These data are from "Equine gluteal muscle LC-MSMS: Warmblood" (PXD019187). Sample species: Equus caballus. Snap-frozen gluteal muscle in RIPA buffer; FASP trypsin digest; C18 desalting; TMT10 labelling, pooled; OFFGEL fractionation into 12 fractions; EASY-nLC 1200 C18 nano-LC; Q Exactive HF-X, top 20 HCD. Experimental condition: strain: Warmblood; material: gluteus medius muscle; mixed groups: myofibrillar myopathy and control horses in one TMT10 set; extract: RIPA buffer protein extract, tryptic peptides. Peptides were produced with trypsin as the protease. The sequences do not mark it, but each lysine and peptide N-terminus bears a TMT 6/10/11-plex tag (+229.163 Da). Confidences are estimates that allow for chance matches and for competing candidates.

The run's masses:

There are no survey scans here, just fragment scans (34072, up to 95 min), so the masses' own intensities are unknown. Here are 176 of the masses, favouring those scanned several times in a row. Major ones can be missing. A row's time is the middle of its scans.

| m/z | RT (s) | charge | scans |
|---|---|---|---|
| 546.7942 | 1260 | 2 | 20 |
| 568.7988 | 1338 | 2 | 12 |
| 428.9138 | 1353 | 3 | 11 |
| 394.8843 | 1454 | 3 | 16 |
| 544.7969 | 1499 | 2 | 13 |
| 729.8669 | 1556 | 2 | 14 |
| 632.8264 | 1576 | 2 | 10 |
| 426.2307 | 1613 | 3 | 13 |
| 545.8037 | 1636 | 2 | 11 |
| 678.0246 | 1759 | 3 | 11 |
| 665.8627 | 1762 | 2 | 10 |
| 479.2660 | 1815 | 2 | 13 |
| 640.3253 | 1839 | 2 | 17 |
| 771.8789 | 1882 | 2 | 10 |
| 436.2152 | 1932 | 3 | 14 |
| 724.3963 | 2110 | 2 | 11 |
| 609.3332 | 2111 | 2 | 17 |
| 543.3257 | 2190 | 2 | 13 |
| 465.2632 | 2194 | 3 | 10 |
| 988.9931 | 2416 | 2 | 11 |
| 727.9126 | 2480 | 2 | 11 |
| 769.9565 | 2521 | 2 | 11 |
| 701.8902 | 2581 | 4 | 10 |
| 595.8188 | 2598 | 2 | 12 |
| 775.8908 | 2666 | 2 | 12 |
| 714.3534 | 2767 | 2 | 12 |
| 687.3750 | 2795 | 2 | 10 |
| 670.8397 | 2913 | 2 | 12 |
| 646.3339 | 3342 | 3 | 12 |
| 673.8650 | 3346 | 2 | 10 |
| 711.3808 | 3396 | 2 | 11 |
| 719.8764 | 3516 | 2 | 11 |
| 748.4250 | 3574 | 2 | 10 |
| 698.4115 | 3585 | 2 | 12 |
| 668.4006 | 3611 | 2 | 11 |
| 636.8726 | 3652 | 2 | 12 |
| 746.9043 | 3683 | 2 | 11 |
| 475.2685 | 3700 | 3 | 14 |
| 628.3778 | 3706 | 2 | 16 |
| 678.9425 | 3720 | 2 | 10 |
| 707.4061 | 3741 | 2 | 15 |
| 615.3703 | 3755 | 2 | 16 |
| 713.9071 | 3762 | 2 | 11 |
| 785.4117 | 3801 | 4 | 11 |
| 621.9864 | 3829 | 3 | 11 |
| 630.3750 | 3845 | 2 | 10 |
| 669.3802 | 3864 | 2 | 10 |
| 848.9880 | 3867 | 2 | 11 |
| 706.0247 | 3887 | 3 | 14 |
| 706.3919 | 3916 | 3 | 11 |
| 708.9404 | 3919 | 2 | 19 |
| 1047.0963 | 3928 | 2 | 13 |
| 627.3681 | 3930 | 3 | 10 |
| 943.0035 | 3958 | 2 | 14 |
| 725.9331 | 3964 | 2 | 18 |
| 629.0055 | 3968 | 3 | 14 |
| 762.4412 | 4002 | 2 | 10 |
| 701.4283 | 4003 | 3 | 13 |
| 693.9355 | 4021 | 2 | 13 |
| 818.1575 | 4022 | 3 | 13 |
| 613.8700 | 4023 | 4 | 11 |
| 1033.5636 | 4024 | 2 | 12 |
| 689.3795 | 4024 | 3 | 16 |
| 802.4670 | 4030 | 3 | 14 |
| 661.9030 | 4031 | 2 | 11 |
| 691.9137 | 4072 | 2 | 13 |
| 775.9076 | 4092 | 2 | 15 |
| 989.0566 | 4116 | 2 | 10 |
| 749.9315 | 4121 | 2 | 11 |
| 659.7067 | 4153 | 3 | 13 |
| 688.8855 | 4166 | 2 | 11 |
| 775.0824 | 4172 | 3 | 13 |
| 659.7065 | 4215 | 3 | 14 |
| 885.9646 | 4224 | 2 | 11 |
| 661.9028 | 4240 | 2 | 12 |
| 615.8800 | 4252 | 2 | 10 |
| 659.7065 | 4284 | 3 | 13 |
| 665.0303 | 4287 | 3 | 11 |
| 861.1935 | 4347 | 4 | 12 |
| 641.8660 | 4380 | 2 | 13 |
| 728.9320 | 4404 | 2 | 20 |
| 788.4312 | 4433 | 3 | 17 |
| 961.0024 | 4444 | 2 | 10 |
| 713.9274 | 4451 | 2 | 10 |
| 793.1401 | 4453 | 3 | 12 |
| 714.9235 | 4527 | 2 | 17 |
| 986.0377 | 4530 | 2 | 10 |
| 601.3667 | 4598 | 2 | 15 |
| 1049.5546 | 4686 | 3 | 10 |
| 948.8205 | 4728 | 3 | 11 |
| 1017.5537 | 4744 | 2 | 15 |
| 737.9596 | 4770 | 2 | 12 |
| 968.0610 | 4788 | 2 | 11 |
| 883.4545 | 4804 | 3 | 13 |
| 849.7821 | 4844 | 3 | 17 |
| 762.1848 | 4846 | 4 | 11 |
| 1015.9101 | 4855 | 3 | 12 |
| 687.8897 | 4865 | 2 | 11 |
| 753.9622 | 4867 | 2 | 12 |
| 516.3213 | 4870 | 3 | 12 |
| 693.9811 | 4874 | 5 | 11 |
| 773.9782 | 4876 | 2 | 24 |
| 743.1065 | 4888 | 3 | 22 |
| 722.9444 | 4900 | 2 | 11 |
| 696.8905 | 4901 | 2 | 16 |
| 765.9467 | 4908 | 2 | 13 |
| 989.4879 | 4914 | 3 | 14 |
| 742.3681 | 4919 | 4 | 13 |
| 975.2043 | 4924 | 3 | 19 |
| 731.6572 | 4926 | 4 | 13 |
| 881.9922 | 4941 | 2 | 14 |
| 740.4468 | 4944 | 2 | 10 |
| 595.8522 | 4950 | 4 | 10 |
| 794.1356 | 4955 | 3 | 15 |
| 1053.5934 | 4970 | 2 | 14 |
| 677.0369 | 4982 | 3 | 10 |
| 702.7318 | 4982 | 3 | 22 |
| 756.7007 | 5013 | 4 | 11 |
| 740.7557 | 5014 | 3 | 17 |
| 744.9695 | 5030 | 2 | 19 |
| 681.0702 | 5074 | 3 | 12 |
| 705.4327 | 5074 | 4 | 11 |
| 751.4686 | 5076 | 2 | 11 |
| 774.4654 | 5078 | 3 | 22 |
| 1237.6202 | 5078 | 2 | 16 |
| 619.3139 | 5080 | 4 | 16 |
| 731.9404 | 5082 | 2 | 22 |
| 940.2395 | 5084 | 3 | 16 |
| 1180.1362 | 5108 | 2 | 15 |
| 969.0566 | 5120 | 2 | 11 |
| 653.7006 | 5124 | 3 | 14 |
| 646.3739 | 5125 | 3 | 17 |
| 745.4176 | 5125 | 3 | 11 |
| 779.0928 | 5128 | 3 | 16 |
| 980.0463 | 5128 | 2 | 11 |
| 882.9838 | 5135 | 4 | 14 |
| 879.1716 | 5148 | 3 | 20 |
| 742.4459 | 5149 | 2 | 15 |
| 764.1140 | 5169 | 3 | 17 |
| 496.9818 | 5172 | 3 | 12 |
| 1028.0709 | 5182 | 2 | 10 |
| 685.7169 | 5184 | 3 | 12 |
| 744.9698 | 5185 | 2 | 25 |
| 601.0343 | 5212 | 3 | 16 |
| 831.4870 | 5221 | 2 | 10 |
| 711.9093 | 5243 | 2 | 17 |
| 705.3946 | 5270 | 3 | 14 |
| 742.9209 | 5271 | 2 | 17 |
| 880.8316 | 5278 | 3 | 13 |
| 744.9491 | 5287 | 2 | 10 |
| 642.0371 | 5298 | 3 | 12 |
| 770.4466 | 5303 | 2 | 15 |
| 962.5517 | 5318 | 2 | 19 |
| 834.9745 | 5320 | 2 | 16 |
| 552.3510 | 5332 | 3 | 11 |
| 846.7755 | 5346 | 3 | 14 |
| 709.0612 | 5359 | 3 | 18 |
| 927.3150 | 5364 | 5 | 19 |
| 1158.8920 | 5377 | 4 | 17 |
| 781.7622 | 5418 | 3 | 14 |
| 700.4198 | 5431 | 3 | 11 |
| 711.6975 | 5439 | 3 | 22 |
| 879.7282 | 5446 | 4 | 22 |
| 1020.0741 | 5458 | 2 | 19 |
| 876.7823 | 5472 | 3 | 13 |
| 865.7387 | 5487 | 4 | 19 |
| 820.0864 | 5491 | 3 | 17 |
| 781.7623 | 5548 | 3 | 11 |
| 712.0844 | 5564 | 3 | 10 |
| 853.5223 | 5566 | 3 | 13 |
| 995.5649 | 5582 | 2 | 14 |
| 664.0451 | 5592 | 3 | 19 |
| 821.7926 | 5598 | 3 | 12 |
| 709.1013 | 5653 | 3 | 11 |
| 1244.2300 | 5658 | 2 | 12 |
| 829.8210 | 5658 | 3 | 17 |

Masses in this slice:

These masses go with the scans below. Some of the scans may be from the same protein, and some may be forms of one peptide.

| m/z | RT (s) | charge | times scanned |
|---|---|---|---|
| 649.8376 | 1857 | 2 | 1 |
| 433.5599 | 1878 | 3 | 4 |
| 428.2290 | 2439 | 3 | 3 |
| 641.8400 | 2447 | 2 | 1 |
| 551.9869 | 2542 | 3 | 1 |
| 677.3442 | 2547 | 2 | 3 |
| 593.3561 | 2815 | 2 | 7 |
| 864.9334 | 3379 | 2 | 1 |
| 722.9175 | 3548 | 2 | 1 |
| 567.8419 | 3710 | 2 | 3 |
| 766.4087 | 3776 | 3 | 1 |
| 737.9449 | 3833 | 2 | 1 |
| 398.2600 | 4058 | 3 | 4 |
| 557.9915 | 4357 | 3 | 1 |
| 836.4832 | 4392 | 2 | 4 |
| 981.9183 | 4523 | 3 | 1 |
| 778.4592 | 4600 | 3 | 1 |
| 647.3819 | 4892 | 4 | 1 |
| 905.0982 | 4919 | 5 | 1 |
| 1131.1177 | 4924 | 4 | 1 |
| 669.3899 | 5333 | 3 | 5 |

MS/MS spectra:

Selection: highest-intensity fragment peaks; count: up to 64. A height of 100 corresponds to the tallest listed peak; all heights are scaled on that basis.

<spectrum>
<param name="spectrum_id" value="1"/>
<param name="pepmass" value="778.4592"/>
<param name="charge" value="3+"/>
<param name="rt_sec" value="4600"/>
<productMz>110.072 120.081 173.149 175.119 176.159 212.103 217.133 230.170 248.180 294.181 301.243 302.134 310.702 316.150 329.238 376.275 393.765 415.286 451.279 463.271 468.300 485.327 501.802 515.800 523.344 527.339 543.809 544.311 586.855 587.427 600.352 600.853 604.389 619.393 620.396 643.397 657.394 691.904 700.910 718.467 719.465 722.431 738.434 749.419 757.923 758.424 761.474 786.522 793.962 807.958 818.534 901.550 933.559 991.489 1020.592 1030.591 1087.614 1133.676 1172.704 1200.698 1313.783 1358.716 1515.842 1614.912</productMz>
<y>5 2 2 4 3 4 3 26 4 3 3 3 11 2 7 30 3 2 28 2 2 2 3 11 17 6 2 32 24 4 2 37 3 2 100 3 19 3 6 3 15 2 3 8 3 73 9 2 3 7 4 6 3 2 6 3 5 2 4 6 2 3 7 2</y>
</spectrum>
Leading candidate: KAQDEGLLSDVVPFK
ID confidence: 0.99
Fragment ions: {"imm(F)": 120.081, "intact tag": 230.170, "int. SDV": 302.134, "y3++": 310.702, "int. LSD": 316.150, "y1": 376.275, "b3++": 393.765, "b4++": 451.279, "b5++": 515.800, "y2": 523.344, "b6++": 544.311, "b1": 587.427, "b7++": 600.853, "y3": 620.396, "b8++": 657.394, "b9-H2O++": 691.904, "b9++": 700.910, "y4": 719.465, "b10-H2O++": 749.419, "b10++": 758.424, "b3": 786.522, "b11++": 807.958, "y5": 818.534, "b4": 901.550, "y6": 933.559, "y7": 1020.592, "b5": 1030.591, "b6": 1087.614, "y8": 1133.676, "a7": 1172.704, "b7": 1200.698, "b8": 1313.783, "b10": 1515.842, "b11": 1614.912}

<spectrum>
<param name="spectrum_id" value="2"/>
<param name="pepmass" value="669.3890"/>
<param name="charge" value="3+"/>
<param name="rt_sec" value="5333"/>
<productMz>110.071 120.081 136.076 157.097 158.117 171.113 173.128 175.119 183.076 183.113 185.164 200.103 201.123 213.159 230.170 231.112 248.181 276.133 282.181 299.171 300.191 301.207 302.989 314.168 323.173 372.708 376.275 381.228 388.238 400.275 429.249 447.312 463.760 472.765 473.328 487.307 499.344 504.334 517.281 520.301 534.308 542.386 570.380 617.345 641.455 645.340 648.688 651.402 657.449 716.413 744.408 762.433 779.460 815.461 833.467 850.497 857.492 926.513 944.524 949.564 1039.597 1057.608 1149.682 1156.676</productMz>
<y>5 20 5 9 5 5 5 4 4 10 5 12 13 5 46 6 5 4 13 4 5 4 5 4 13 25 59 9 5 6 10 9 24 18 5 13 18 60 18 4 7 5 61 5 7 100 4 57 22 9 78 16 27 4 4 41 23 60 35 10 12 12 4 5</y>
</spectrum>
Leading candidate: ASEQVLSLVAQFQK
ID confidence: 0.99
Fragment ions: {"imm(F)": 120.081, "int. VA": 171.113, "int. LS-CO": 173.128, "int. LS-H2O": 183.113, "int. VL-CO": 185.164, "int. AQ": 200.103, "int. LS": 201.123, "int. VL": 213.159, "intact tag": 230.170, "int. QF": 276.133, "int. VLS-H2O": 282.181, "int. VAQ": 299.171, "int. VLS": 300.191, "b1": 301.207, "y1": 376.275, "b2": 388.238, "y2-NH3": 487.307, "y2": 504.334, "b3": 517.281, "a4": 617.345, "b4": 645.340, "y3": 651.402, "a5": 716.413, "b5": 744.408, "y4-NH3": 762.433, "y4": 779.460, "y5-NH3": 833.467, "y5": 850.497, "b6": 857.492, "b7-H2O": 926.513, "b7": 944.524, "y6": 949.564, "b8-H2O": 1039.597, "b8": 1057.608, "y8": 1149.682, "b9": 1156.676}

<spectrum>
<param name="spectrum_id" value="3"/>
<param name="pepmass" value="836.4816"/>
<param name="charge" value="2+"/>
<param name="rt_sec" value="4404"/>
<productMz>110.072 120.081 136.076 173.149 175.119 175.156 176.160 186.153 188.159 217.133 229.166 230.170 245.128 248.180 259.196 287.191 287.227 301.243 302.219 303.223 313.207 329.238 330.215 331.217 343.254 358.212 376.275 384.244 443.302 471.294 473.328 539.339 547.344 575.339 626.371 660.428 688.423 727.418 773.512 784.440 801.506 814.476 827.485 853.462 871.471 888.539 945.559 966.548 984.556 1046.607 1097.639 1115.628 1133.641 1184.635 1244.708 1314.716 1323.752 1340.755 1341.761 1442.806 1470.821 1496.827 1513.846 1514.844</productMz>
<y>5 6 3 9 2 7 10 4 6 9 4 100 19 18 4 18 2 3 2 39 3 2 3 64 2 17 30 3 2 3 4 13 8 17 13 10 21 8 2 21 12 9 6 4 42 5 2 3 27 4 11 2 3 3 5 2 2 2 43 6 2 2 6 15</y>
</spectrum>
Leading candidate: TPFLLSGTSYK
ID confidence: 0.99
Fragment ions: {"imm(F)": 120.081, "imm(Y)": 136.076, "int. PF-CO": 217.133, "intact tag": 230.170, "int. PF": 245.128, "a1": 303.223, "b1": 331.217, "int. PFL": 358.212, "y1": 376.275, "int. PFLL": 471.294, "y2": 539.339, "a3": 547.344, "b3": 575.339, "y3": 626.371, "a4": 660.428, "b4": 688.423, "y4": 727.418, "a5": 773.512, "y5": 784.440, "b5": 801.506, "precursor-H2O++": 827.485, "y6-H2O": 853.462, "y6": 871.471, "b6": 888.539, "b7": 945.559, "y7-H2O": 966.548, "y7": 984.556, "b8": 1046.607, "y8": 1097.639, "b9-H2O": 1115.628, "b9": 1133.641, "y9": 1244.708, "y10-H2O": 1323.752, "y10": 1341.761}

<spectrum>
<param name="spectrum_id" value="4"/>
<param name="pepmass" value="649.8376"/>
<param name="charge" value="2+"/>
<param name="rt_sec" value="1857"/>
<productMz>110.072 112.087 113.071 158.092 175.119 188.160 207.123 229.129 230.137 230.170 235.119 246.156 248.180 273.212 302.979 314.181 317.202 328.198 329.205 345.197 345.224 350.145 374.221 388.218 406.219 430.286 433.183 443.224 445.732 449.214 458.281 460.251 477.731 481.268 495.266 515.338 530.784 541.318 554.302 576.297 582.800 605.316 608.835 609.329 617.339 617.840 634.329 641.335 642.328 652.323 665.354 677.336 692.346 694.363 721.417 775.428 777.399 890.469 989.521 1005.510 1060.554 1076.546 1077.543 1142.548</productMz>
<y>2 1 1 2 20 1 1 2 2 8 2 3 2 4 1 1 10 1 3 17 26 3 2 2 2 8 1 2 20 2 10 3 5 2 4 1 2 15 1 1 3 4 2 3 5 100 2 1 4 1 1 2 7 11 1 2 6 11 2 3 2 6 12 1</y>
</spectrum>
Leading candidate: DLM(ox)PHDVAR
ID confidence: 0.99
Fragment ions: {"imm(H)": 110.072, "imm(R-NH3)": 112.087, "y1-NH3": 158.092, "y1": 175.119, "y2-NH3": 229.129, "intact tag": 230.170, "y2": 246.156, "a1": 317.202, "y3-NH3": 328.198, "b1": 345.197, "y3": 345.224, "int. PHD": 350.145, "a2": 430.286, "y4-NH3": 443.224, "int. PHDV": 449.214, "b2": 458.281, "y4": 460.251, "b6++": 477.731, "b3-CH4SO": 541.318, "b3": 605.316, "precursor-CH4SO++": 617.840, "y6-NH3": 677.336, "y6": 694.363, "b5-CH4SO": 775.428, "y7-CH4SO": 777.399, "b7-CH4SO": 989.521}

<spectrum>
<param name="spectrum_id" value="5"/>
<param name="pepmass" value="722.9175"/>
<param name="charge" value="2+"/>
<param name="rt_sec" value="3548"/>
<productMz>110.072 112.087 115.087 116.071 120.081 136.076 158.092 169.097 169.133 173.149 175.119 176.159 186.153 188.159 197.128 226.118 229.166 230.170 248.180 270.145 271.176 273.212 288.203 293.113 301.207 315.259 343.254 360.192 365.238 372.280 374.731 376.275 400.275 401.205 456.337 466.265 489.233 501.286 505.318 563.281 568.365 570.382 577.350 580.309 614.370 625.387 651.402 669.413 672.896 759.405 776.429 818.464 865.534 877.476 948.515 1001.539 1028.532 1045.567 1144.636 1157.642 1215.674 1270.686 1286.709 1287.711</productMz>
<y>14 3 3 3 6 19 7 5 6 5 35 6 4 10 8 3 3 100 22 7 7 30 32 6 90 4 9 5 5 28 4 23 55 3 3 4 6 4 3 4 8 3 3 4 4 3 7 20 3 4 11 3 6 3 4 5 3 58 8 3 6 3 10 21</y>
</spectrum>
Leading candidate: AVPATPVYELR
ID confidence: 0.99
Fragment ions: {"imm(R-NH3)": 112.087, "imm(Y)": 136.076, "y1-NH3": 158.092, "int. PA": 169.097, "int. VP-CO": 169.133, "y1": 175.119, "int. VP": 197.128, "intact tag": 230.170, "int. PAT": 270.145, "y2-NH3": 271.176, "a1": 273.212, "y2": 288.203, "int. YE": 293.113, "b1": 301.207, "int. PVY": 360.192, "a2": 372.280, "b2": 400.275, "int. PATPV": 466.265, "int. PVYE": 489.233, "y4-NH3": 563.281, "b4": 568.365, "y4": 580.309, "b5-H2O": 651.402, "b5": 669.413, "y6-NH3": 759.405, "y6": 776.429, "b7": 865.534, "y7": 877.476, "y8": 948.515, "y9-NH3": 1028.532, "y9": 1045.567, "y10": 1144.636, "b9": 1157.642}

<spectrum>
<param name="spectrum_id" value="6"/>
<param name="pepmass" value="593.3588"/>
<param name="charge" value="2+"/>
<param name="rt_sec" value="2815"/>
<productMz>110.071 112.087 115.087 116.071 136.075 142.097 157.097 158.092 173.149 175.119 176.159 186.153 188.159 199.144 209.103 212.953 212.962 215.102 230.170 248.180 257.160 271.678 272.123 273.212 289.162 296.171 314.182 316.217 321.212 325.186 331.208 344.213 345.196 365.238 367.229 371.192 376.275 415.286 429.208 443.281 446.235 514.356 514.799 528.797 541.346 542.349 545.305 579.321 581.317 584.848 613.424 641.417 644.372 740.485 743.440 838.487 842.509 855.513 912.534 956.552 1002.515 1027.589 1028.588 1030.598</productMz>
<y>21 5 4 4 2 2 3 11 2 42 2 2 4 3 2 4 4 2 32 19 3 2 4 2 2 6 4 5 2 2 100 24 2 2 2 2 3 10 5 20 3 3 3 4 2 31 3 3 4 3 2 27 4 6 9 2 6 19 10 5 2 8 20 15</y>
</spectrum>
Leading candidate: NVVVVDGVR
ID confidence: 0.99
Fragment ions: {"imm(R-NH3)": 112.087, "int. GV": 157.097, "y1-NH3": 158.092, "y1": 175.119, "int. VV": 199.144, "int. VD": 215.102, "intact tag": 230.170, "y2-NH3": 257.160, "int. VDG": 272.123, "y3-NH3": 314.182, "a1": 316.217, "y3": 331.208, "b1": 344.213, "int. VVDG": 371.192, "a2": 415.286, "y4-NH3": 429.208, "b2": 443.281, "y4": 446.235, "a3": 514.356, "b3": 542.349, "y5": 545.305, "precursor-NH3++": 584.848, "a4": 613.424, "b4": 641.417, "y6": 644.372, "b5": 740.485, "y7": 743.440, "b6-NH3": 838.487, "y8": 842.509, "b6": 855.513, "b7": 912.534}

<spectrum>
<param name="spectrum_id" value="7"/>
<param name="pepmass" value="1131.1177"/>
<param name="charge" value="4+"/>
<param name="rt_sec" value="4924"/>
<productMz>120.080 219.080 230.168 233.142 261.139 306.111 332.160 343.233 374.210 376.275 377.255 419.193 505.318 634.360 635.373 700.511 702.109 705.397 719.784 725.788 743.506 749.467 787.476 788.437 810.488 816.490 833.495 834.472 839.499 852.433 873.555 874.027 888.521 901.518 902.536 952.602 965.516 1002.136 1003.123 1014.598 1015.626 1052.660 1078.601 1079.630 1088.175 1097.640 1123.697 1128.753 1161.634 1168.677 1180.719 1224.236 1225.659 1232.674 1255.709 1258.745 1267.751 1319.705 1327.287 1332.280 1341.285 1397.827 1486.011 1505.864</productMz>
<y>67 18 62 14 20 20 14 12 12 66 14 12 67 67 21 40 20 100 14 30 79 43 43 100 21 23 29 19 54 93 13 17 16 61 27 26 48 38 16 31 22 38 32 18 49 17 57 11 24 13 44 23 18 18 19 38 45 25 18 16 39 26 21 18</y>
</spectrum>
Leading candidate: LKPAFIKPYGTVTAANSSFLTDGASAM(ox)LIM(ox)AEEK
ID confidence: 0.99
Fragment ions: {"imm(F)": 120.080, "int. AM(ox)": 219.080, "intact tag": 230.168, "int. SAM(ox)": 306.111, "int. M(ox)LI": 374.210, "y1": 376.275, "int. PYGT": 419.193, "y2": 505.318, "y3": 634.360, "b2": 700.511, "b13+++": 702.109, "y4": 705.397, "b14+++": 725.788, "b7++": 743.506, "b15+++": 749.467, "b16+++": 787.476, "y5-CH4SO": 788.437, "b17+++": 816.490, "y5": 852.433, "y6-CH4SO": 901.518, "b11++": 952.602, "y6": 965.516, "b12++": 1002.136, "y7-CH4SO": 1014.598, "b13++": 1052.660, "y7": 1078.601, "b14++": 1088.175, "b15++": 1123.697, "b6": 1128.753, "y8-CH4SO": 1161.634, "b16++": 1180.719, "b17++": 1224.236, "y9-CH4SO": 1232.674, "b18-H2O++": 1258.745, "b18++": 1267.751, "y10-CH4SO": 1319.705, "b19-H2O++": 1332.280, "b19++": 1341.285, "b20++": 1397.827, "b7": 1486.011, "b22++": 1505.864}

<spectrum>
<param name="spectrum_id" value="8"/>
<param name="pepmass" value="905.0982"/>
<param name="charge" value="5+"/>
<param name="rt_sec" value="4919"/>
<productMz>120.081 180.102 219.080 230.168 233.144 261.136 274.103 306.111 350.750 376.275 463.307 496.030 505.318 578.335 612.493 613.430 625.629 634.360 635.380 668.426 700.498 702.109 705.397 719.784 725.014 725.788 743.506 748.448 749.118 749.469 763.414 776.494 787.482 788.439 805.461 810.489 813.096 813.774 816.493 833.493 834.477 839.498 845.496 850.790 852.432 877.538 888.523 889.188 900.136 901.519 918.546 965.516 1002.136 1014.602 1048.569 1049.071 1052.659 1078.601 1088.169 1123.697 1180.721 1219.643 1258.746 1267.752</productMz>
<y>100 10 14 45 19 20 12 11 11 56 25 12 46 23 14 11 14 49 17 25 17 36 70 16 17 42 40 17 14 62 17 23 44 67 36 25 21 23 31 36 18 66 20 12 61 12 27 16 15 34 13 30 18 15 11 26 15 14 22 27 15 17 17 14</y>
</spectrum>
The same neutral mass as scan 7, at another charge and at about the same time. The peaks in common include that scan's b18++, y1, y2, y3, y4, y5, y6 and y7.
Leading candidate: LKPAFIKPYGTVTAANSSFLTDGASAM(ox)LIM(ox)AEEK
ID confidence: 0.90
Fragment ions: {"imm(F)": 120.081, "int. AM(ox)": 219.080, "intact tag": 230.168, "int. TDG": 274.103, "int. SAM(ox)": 306.111, "y1": 376.275, "y2": 505.318, "y3": 634.360, "b12+++": 668.426, "b13+++": 702.109, "y4": 705.397, "b14+++": 725.788, "b7++": 743.506, "b15+++": 749.469, "b16+++": 787.482, "y5-CH4SO": 788.439, "b17+++": 816.493, "b18+++": 845.496, "y5": 852.432, "y6-CH4SO": 901.519, "y6": 965.516, "b12++": 1002.136, "y7-CH4SO": 1014.602, "b13++": 1052.659, "y7": 1078.601, "b14++": 1088.169, "b15++": 1123.697, "b16++": 1180.721, "b18-H2O++": 1258.746, "b18++": 1267.752}

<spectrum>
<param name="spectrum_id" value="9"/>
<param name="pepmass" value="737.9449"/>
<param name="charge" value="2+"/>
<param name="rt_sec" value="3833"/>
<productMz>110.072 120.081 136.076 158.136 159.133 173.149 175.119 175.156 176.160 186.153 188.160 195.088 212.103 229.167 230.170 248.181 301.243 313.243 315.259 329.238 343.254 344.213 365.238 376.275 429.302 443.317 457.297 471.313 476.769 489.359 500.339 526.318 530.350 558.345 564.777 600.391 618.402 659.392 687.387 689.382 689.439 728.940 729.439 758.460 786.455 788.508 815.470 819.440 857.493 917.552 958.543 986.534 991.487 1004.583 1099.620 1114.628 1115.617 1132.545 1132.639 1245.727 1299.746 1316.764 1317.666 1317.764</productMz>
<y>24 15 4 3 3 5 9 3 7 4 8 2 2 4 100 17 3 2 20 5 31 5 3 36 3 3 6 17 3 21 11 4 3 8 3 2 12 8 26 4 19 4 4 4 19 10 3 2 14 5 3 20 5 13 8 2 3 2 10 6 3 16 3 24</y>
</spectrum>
Leading candidate: LQSEVAELK
ID confidence: 0.99
Fragment ions: {"intact tag": 230.170, "a1": 315.259, "b1": 343.254, "y1": 376.275, "a2": 443.317, "b2": 471.313, "y2": 489.359, "a3": 530.350, "b3": 558.345, "y3-H2O": 600.391, "y3": 618.402, "a4": 659.392, "b4": 687.387, "y4": 689.439, "precursor-H2O++": 728.940, "precursor-NH3++": 729.439, "a5": 758.460, "b5": 786.455, "y5": 788.508, "b6": 857.493, "y6": 917.552, "a7": 958.543, "b7": 986.534, "y7": 1004.583, "b8": 1099.620, "y8-H2O": 1114.628, "y8-NH3": 1115.617, "y8": 1132.639}

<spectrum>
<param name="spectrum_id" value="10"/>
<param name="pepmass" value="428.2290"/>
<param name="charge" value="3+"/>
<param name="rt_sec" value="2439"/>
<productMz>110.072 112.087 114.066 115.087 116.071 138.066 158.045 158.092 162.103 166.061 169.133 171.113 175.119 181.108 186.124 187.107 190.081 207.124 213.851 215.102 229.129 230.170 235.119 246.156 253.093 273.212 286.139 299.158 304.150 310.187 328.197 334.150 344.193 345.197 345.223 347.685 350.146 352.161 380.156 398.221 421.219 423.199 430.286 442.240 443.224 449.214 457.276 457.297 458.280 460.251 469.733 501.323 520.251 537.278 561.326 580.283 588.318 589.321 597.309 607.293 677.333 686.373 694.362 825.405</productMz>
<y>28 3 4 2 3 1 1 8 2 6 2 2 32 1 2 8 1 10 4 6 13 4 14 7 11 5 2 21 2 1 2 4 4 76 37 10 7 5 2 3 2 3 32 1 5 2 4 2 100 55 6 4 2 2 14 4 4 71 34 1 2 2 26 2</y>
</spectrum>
Relative to scan 4, the neutral mass is about 16.00 Da lighter. Recurring here: scan 4's b1, b2, y1, y2, y3, y4 and y6. Shifted by that mass, divided by the ion's charge: scan 4's b3 to 589.321, b6++ to 469.733.
Leading candidate: DLMPHDVAR
ID confidence: 0.99
Fragment ions: {"imm(H)": 110.072, "imm(R-NH3)": 112.087, "y1-NH3": 158.092, "int. VA": 171.113, "y1": 175.119, "int. DV-CO": 187.107, "int. PH-CO": 207.124, "int. DV": 215.102, "y2-NH3": 229.129, "intact tag": 230.170, "int. PH": 235.119, "y2": 246.156, "int. HD": 253.093, "int. DVA": 286.139, "y5++": 299.158, "y3-NH3": 328.197, "b1": 345.197, "y3": 345.223, "y6++": 347.685, "int. PHD": 350.146, "int. HDV": 352.161, "int. HDVA": 423.199, "a2": 430.286, "y4-H2O": 442.240, "y4-NH3": 443.224, "int. PHDV": 449.214, "b2": 458.280, "y4": 460.251, "b6++": 469.733, "int. PHDVA": 520.251, "a3": 561.326, "y5-NH3": 580.283, "b3": 589.321, "y5": 597.309, "y6-NH3": 677.333, "b4": 686.373, "y6": 694.362, "y7": 825.405}

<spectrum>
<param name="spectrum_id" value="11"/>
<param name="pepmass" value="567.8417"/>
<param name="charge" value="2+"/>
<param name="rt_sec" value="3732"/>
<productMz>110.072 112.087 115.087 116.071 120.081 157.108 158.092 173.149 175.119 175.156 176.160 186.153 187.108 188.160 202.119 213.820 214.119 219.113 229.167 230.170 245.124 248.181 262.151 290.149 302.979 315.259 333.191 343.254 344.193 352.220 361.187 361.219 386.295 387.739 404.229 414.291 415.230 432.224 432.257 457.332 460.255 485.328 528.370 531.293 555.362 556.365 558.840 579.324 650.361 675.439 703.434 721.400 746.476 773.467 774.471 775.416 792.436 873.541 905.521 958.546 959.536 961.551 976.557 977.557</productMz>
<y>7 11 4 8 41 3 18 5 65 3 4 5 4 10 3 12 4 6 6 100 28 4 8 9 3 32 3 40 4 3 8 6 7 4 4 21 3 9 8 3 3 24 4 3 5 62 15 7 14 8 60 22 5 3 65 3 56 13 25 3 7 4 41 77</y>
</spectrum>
Leading candidate: LAAAFAVSR
ID confidence: 0.99
Fragment ions: {"imm(R-NH3)": 112.087, "imm(F)": 120.081, "y1-H2O": 157.108, "y1-NH3": 158.092, "y1": 175.119, "int. VS": 187.108, "int. AAA": 214.119, "int. AF": 219.113, "intact tag": 230.170, "y2-NH3": 245.124, "y2": 262.151, "int. AAF": 290.149, "a1": 315.259, "b1": 343.254, "y3-NH3": 344.193, "int. AAAF": 361.187, "y3": 361.219, "a2": 386.295, "b2": 414.291, "y4-NH3": 415.230, "y4": 432.257, "a3": 457.332, "b3": 485.328, "a4": 528.370, "b4": 556.365, "precursor-H2O++": 558.840, "y5": 579.324, "y6": 650.361, "a5": 675.439, "b5": 703.434, "y7": 721.400, "a6": 746.476, "b6": 774.471, "y8-NH3": 775.416, "y8": 792.436, "b7": 873.541}

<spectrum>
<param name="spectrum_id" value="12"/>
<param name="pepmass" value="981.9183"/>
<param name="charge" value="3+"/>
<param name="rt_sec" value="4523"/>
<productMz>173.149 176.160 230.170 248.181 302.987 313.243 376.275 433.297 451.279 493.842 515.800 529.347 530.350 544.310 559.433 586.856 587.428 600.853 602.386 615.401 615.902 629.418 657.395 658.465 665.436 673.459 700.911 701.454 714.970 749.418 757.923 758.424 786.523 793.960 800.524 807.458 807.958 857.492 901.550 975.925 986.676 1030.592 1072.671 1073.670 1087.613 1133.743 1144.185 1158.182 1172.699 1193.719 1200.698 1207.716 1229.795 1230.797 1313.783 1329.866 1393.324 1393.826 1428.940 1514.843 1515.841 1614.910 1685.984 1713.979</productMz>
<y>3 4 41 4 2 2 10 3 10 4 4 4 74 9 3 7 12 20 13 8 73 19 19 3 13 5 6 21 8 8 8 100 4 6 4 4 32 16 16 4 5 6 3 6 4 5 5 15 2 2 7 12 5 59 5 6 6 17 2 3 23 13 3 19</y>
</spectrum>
Against scan 1, this peptide measures about 610.38 Da heavier. Shared peaks include that scan's b8, b8++, b9++, b10, b10++, b11, b11++ and y1. Shifted by that mass, divided by the ion's charge: scan 1's y2 to 1133.743 (y6 here), y3 to 1230.797 (y7 here), y3++ to 615.902 (y7++ here), y4 to 1329.866 (y8 here), y5 to 1428.940 (y9 here).
Leading candidate: KAQDEGLLSDVVPFKVPGK
ID confidence: 0.99
Fragment ions: {"intact tag": 230.170, "y1": 376.275, "y2": 433.297, "b4++": 451.279, "y5++": 493.842, "b5++": 515.800, "y3": 530.350, "b6++": 544.310, "a1": 559.433, "b1": 587.428, "b7++": 600.853, "int. PFK": 602.386, "y7++": 615.902, "y4": 629.418, "b8++": 657.395, "b2": 658.465, "y8++": 665.436, "b9++": 700.911, "int. VPFK": 701.454, "y9++": 714.970, "b10-H2O++": 749.418, "b10++": 758.424, "b3": 786.523, "b11++": 807.958, "b12++": 857.492, "b4": 901.550, "precursor-H2O+++": 975.925, "y5": 986.676, "b5": 1030.592, "b6": 1087.613, "y6": 1133.743, "b15++": 1158.182, "a7": 1172.699, "b7": 1200.698, "b16++": 1207.716, "y7": 1230.797, "b8": 1313.783, "y8": 1329.866, "y9": 1428.940, "b10": 1515.841, "b11": 1614.910, "a12": 1685.984, "b12": 1713.979}

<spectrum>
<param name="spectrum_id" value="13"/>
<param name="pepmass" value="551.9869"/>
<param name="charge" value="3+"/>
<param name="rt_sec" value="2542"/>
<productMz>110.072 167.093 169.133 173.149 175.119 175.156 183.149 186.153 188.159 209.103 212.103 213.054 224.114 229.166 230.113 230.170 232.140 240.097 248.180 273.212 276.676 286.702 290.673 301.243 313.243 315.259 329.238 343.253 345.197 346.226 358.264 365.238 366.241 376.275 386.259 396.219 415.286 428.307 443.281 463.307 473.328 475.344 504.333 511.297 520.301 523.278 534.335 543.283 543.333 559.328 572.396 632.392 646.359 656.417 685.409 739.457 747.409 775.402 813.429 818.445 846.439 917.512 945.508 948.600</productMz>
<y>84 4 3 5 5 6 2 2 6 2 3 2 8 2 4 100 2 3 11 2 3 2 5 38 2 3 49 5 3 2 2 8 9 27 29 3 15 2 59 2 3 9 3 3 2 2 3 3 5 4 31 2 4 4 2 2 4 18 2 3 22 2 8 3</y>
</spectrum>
Leading candidate: ISESEAVHPVK
ID confidence: 0.99
Fragment ions: {"imm(H)": 110.072, "intact tag": 230.170, "y3++": 286.702, "a1": 315.259, "b1": 343.253, "y1-H2O": 358.264, "y1": 376.275, "y2": 475.344, "b3": 559.328, "y3": 572.396, "b4": 646.359, "a5": 747.409, "b5": 775.402, "a6": 818.445, "b6": 846.439, "a7": 917.512, "b7": 945.508}

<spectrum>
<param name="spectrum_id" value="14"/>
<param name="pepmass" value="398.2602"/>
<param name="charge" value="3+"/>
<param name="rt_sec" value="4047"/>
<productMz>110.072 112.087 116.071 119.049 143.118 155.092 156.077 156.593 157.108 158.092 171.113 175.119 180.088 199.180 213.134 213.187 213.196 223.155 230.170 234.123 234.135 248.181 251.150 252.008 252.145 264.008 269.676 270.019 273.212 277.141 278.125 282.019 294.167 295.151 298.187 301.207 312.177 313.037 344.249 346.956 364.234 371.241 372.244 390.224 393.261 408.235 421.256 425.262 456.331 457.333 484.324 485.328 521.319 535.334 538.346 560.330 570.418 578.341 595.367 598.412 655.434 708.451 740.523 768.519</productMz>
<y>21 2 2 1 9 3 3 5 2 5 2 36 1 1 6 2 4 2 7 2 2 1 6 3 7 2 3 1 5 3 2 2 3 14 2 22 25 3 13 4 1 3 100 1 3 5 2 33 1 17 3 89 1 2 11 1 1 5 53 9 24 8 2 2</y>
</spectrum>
Leading candidate: AALLGLLHR
ID confidence: 0.99
Fragment ions: {"imm(H)": 110.072, "imm(R-NH3)": 112.087, "int. LG-CO": 143.118, "y2++": 156.593, "y1-H2O": 157.108, "y1-NH3": 158.092, "int. LG": 171.113, "y1": 175.119, "y3++": 213.134, "int. LH-CO": 223.155, "intact tag": 230.170, "int. LH": 251.150, "y4++": 269.676, "a1": 273.212, "y2-H2O": 294.167, "y2-NH3": 295.151, "y5++": 298.187, "b1": 301.207, "y2": 312.177, "a2": 344.249, "int. LLH": 364.234, "b2": 372.244, "y3-NH3": 408.235, "int. GLLH": 421.256, "y3": 425.262, "a3": 457.333, "b3": 485.328, "y4-NH3": 521.319, "y4": 538.346, "a4": 570.418, "y5-NH3": 578.341, "y5": 595.367, "b4": 598.412, "b5": 655.434, "y6": 708.451, "a6": 740.523, "b6": 768.519}

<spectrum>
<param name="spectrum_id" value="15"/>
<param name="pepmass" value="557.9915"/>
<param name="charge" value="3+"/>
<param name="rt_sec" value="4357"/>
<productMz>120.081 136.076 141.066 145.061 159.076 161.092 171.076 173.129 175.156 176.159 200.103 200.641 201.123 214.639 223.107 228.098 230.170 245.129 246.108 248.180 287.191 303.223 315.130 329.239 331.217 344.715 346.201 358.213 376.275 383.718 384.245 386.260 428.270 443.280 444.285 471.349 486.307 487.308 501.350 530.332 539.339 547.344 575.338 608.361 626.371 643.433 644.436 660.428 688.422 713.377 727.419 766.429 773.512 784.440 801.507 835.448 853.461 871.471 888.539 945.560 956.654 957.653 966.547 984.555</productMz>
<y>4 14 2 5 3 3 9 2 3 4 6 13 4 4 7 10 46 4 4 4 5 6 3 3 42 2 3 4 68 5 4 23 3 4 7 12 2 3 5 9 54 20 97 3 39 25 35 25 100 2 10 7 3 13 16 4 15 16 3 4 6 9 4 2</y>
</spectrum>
Same neutral mass as scan 3, at another charge. Recurring here: scan 3's b7, y1, y2, y3, y4, y5, y6 and y7.
Leading candidate: TPFLLSGTSYK
ID confidence: 0.99
Fragment ions: {"imm(F)": 120.081, "imm(Y)": 136.076, "int. GT-H2O": 141.066, "int. SG": 145.061, "int. GT": 159.076, "int. LS-CO": 173.129, "int. LS": 201.123, "int. SGT-H2O": 228.098, "intact tag": 230.170, "int. PF": 245.129, "int. SGT": 246.108, "a1": 303.223, "b1": 331.217, "int. PFL": 358.213, "y1": 376.275, "y5-H2O++": 383.718, "b2": 428.270, "y2": 539.339, "a3": 547.344, "b3": 575.338, "y3-H2O": 608.361, "y3": 626.371, "a4": 660.428, "b4": 688.422, "y4": 727.419, "y5-H2O": 766.429, "a5": 773.512, "y5": 784.440, "b5": 801.507, "y6-H2O": 853.461, "y6": 871.471, "b6": 888.539, "b7": 945.560, "y7-H2O": 966.547, "y7": 984.555}

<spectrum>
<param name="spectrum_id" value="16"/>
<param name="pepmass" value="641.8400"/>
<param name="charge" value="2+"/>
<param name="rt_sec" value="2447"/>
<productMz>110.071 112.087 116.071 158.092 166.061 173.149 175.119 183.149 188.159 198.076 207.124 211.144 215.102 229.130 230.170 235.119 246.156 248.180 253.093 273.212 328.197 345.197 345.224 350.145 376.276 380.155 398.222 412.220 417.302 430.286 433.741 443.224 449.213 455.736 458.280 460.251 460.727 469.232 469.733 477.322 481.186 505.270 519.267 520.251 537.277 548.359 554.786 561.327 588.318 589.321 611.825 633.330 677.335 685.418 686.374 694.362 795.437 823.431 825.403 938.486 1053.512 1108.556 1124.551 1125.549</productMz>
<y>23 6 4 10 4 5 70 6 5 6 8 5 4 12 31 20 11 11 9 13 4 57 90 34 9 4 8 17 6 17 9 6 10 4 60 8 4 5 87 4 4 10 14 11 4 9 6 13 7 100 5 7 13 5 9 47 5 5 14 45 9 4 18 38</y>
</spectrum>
The same neutral mass as scan 10, at another charge and at about the same time. Shared peaks include scan 10's b4, b6++, y1, y2, y3, y4, y6 and y7.
Leading candidate: DLMPHDVAR
ID confidence: 0.99
Fragment ions: {"imm(H)": 110.071, "imm(R-NH3)": 112.087, "y1-NH3": 158.092, "y1": 175.119, "int. PH-CO": 207.124, "int. DV": 215.102, "y2-NH3": 229.130, "intact tag": 230.170, "int. PH": 235.119, "y2": 246.156, "int. HD": 253.093, "y3-NH3": 328.197, "b1": 345.197, "y3": 345.224, "int. PHD": 350.145, "b5++": 412.220, "a2": 430.286, "y4-NH3": 443.224, "int. PHDV": 449.213, "b2": 458.280, "y4": 460.251, "b6-H2O++": 460.727, "b6++": 469.733, "int. MPHD": 481.186, "b7++": 519.267, "int. PHDVA": 520.251, "b8++": 554.786, "a3": 561.327, "b3": 589.321, "precursor-NH3++": 633.330, "y6-NH3": 677.335, "b4": 686.374, "y6": 694.362, "a5": 795.437, "b5": 823.431, "y7": 825.403, "y8": 938.486, "b8": 1108.556}

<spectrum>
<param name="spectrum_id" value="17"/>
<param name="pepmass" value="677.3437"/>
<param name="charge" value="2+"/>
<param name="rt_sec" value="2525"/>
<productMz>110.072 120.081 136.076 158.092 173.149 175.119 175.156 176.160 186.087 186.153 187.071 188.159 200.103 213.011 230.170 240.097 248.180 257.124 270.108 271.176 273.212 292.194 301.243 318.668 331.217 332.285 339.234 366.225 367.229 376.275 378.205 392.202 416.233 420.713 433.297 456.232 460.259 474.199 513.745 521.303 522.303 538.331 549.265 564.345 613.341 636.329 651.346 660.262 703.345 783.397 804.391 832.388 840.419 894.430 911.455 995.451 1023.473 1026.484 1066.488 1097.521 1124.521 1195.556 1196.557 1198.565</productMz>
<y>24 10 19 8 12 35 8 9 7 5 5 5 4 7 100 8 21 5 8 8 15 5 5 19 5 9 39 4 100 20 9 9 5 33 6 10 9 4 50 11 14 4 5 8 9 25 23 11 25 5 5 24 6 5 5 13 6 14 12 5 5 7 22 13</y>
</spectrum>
Leading candidate: TEQDEYALR
ID confidence: 0.99
Fragment ions: {"imm(Y)": 136.076, "y1-NH3": 158.092, "y1": 175.119, "intact tag": 230.170, "y2-NH3": 271.176, "b1": 331.217, "b2": 460.259, "y4": 522.303, "y5": 651.346, "b4": 703.345, "a5": 804.391, "b5": 832.388, "y7": 894.430, "b6": 995.451, "y8": 1023.473, "b7": 1066.488}

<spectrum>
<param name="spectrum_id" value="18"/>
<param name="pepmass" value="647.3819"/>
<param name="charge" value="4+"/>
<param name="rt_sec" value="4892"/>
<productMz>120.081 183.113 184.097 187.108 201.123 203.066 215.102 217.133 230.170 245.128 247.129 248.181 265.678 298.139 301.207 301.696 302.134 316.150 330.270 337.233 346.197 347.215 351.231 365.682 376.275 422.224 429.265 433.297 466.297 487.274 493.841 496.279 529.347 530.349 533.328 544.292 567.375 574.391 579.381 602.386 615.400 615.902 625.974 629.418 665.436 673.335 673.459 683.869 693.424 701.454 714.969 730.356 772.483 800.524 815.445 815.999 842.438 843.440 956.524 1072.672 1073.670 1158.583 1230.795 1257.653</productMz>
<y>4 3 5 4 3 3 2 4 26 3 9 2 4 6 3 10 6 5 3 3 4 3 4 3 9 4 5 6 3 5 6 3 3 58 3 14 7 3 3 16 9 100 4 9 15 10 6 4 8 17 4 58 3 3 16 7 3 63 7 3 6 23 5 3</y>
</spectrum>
Compared with scan 12, this peptide measures about 357.23 Da lighter. Recurring here: that scan's y2, y3, y4, y5++, y7, y7++, y8++ and y9++. Moved by the same mass: scan 12's b10 to 1158.583 (b9 here), b11 to 1257.653 (b10 here).
Leading candidate: AQDEGLLSDVVPFKVPGK
ID confidence: 0.99
Fragment ions: {"imm(F)": 120.081, "int. LS-H2O": 183.113, "int. DV-CO": 187.108, "int. LS": 201.123, "int. SD": 203.066, "int. DV": 215.102, "int. PF-CO": 217.133, "intact tag": 230.170, "int. PF": 245.128, "y3++": 265.678, "int. LSD-H2O": 298.139, "b1": 301.207, "int. SDV": 302.134, "int. LSD": 316.150, "y1": 376.275, "b2": 429.265, "y2": 433.297, "y5++": 493.841, "y3": 530.349, "b3": 544.292, "y6++": 567.375, "int. PFK": 602.386, "y7++": 615.902, "y4": 629.418, "y8++": 665.436, "b4": 673.335, "int. VPFK": 701.454, "y9++": 714.969, "b5": 730.356, "y10++": 772.483, "a6": 815.445, "y11++": 815.999, "b6": 843.440, "b7": 956.524, "b9": 1158.583, "y7": 1230.795, "b10": 1257.653}

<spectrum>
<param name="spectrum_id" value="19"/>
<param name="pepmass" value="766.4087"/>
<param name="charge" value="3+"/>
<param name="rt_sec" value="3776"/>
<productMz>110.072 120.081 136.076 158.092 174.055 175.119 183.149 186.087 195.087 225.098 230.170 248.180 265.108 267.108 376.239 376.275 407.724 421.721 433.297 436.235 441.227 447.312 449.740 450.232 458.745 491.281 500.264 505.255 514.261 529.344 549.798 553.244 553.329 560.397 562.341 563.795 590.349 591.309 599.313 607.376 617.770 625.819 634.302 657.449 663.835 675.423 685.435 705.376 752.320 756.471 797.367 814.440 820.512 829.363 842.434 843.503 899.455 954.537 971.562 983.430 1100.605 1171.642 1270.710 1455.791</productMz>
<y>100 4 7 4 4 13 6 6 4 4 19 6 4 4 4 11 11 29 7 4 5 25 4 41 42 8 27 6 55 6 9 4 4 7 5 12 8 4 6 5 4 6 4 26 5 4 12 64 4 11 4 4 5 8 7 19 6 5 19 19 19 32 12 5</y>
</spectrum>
Leading candidate: GFGVDHGQVAEQSAGVLQLR
ID confidence: 0.99
Fragment ions: {"imm(H)": 110.072, "imm(F)": 120.081, "y1-NH3": 158.092, "y1": 175.119, "int. GQ": 186.087, "int. HG": 195.087, "intact tag": 230.170, "b6++": 421.721, "b7-H2O++": 441.227, "b7++": 450.232, "b3": 491.281, "b8-H2O++": 505.255, "b8++": 514.261, "y4": 529.344, "b9++": 563.795, "b4": 590.349, "b10++": 599.313, "b11++": 663.835, "y6": 685.435, "b5": 705.376, "y7": 756.471, "a6": 814.440, "b6": 842.434, "y8": 843.503, "b7": 899.455, "y9-NH3": 954.537, "y9": 971.562, "y10": 1100.605, "y11": 1171.642, "y12": 1270.710, "y14": 1455.791}

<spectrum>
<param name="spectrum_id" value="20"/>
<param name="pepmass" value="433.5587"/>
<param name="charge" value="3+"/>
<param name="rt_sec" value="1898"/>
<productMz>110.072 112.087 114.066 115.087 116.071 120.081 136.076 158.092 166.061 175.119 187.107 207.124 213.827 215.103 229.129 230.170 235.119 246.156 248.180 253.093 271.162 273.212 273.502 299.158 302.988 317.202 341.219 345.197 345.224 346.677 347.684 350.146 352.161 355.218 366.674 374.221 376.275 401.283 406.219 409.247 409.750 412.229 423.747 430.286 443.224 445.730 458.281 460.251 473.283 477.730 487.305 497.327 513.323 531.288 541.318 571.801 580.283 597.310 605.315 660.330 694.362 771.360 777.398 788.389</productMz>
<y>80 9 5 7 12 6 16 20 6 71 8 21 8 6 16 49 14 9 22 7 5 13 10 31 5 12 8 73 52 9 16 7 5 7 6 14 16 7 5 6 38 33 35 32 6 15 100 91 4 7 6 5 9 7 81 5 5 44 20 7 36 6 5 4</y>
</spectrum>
The same neutral mass as scan 4, at another charge. The peaks in common include that scan's b2, b3, b6++, y1, y2, y3, y4 and y6.
Leading candidate: DLM(ox)PHDVAR
ID confidence: 0.99
Fragment ions: {"imm(H)": 110.072, "imm(R-NH3)": 112.087, "y1-NH3": 158.092, "y1": 175.119, "int. DV-CO": 187.107, "int. PH-CO": 207.124, "int. DV": 215.103, "y2-NH3": 229.129, "intact tag": 230.170, "int. PH": 235.119, "y2": 246.156, "int. HD": 253.093, "y5++": 299.158, "a1": 317.202, "b1": 345.197, "y3": 345.224, "y6++": 347.684, "int. PHD": 350.146, "int. HDV": 352.161, "precursor-CH4SO+++": 412.229, "a2": 430.286, "y4-NH3": 443.224, "b2": 458.281, "y4": 460.251, "b6++": 477.730, "b3-CH4SO": 541.318, "y5-NH3": 580.283, "y5": 597.310, "b3": 605.315, "y6": 694.362, "y7-CH4SO": 777.398}

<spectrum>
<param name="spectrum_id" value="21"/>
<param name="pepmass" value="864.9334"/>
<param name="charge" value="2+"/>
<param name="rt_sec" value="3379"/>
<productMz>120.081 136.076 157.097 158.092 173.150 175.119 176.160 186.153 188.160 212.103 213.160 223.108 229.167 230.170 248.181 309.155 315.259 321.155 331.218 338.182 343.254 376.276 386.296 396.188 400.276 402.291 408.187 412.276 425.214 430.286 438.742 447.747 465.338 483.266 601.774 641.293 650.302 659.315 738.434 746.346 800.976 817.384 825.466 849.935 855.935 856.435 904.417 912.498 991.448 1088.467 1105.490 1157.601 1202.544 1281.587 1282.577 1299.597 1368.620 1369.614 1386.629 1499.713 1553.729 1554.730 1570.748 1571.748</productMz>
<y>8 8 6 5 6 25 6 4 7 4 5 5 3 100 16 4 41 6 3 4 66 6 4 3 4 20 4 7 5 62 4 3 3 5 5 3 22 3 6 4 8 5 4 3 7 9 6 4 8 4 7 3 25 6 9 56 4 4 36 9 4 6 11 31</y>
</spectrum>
Leading candidate: LSPPNSSASSFSYR
ID confidence: 0.99
Fragment ions: {"imm(F)": 120.081, "imm(Y)": 136.076, "y1-NH3": 158.092, "y1": 175.119, "int. PN": 212.103, "intact tag": 230.170, "int. PPN": 309.155, "a1": 315.259, "y2-NH3": 321.155, "y2": 338.182, "b1": 343.254, "int. SPPN": 396.188, "a2": 402.291, "y3-NH3": 408.187, "b2-H2O": 412.276, "y3": 425.214, "b2": 430.286, "y11++": 601.774, "y12++": 650.302, "y5": 659.315, "b5": 738.434, "y6": 746.346, "y7": 817.384, "b6": 825.466, "precursor-H2O++": 855.935, "precursor-NH3++": 856.435, "y8": 904.417, "b7": 912.498, "y9": 991.448, "y10-NH3": 1088.467, "y10": 1105.490, "b10": 1157.601, "y11": 1202.544, "y12-H2O": 1281.587, "y12-NH3": 1282.577, "y12": 1299.597, "y13-H2O": 1368.620, "y13-NH3": 1369.614, "y13": 1386.629}

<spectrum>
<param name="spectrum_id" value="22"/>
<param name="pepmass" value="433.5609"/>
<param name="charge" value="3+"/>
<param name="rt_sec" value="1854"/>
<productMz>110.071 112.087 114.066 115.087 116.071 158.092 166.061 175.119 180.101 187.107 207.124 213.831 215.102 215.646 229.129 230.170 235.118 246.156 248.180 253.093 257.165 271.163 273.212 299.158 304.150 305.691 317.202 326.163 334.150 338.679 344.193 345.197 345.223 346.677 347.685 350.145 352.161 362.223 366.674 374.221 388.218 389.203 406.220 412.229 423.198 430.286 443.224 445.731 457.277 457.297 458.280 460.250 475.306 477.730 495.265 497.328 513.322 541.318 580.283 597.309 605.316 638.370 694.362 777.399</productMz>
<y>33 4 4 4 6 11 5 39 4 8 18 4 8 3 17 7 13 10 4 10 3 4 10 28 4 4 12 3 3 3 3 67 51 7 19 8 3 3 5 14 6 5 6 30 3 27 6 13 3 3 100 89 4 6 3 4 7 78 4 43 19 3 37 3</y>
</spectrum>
The same neutral mass as scan 4, at another charge and at about the same time. The peaks in common include scan 4's b2, b3, b6++, y1, y2, y3, y4 and y6.
Leading candidate: DLM(ox)PHDVAR
ID confidence: 0.99
Fragment ions: {"imm(H)": 110.071, "imm(R-NH3)": 112.087, "y1-NH3": 158.092, "y1": 175.119, "int. DV-CO": 187.107, "int. PH-CO": 207.124, "int. DV": 215.102, "y2-NH3": 229.129, "intact tag": 230.170, "int. PH": 235.118, "y2": 246.156, "int. HD": 253.093, "y5++": 299.158, "a1": 317.202, "y6-H2O++": 338.679, "b1": 345.197, "y3": 345.223, "y6++": 347.685, "int. PHD": 350.145, "int. HDV": 352.161, "precursor-CH4SO+++": 412.229, "int. HDVA": 423.198, "a2": 430.286, "y4-NH3": 443.224, "b2": 458.280, "y4": 460.250, "b6++": 477.730, "b3-CH4SO": 541.318, "y5-NH3": 580.283, "y5": 597.309, "b3": 605.316, "b4-CH4SO": 638.370, "y6": 694.362, "y7-CH4SO": 777.399}

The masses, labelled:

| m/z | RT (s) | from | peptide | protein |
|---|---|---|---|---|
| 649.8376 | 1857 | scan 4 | DLM(ox)PHDVAR | HADHB |
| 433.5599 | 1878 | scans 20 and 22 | DLM(ox)PHDVAR | HADHB |
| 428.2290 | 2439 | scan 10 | DLMPHDVAR | HADHB |
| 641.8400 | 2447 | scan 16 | DLMPHDVAR | HADHB |
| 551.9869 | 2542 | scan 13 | ISESEAVHPVK | MLYCD |
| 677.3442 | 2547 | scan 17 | TEQDEYALR | HADHB |
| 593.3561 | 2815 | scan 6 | NVVVVDGVR | HADHB |
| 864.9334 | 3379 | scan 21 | LSPPNSSASSFSYR | Emerin (A0A9L0S1Q6) |
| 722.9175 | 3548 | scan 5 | AVPATPVYELR | MLYCD |
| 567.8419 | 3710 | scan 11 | LAAAFAVSR | HADHB |
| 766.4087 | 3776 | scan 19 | GFGVDHGQVAEQSAGVLQLR | MLYCD |
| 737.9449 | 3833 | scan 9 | LQSEVAELK | IST1 |
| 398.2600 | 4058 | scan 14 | AALLGLLHR | HADHB |
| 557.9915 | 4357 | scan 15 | TPFLLSGTSYK | HADHB |
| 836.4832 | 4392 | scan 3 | TPFLLSGTSYK | HADHB |
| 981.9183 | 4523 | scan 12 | KAQDEGLLSDVVPFKVPGK | HADHB |
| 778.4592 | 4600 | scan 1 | KAQDEGLLSDVVPFK | HADHB |
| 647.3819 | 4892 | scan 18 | AQDEGLLSDVVPFKVPGK | HADHB |
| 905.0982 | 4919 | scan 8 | LKPAFIKPYGTVTAANSSFLTDGASAM(ox)LIM(ox)AEEK | HADHB |
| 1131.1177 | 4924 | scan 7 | LKPAFIKPYGTVTAANSSFLTDGASAM(ox)LIM(ox)AEEK | HADHB |
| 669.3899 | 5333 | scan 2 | ASEQVLSLVAQFQK | MLYCD |

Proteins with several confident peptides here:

- Scans 1, 3, 4, 6, 7, 8, 10, 11, 12, 14, 15, 16, 17, 18, 20 and 22: 10 peptides of Trifunctional enzyme subunit beta, mitochondrial (HADHB, A0A9L0RW11). These scans cover residues 131-168, 308-325, 332-350 and 370-403 of its 552 residues.
- Scans 2, 5, 13 and 19: 4 peptides of Malonyl-CoA decarboxylase, mitochondrial (MLYCD, F6UPW1). These scans cover residues 49-59, 96-115, 214-224 and 478-491 of its 495 residues.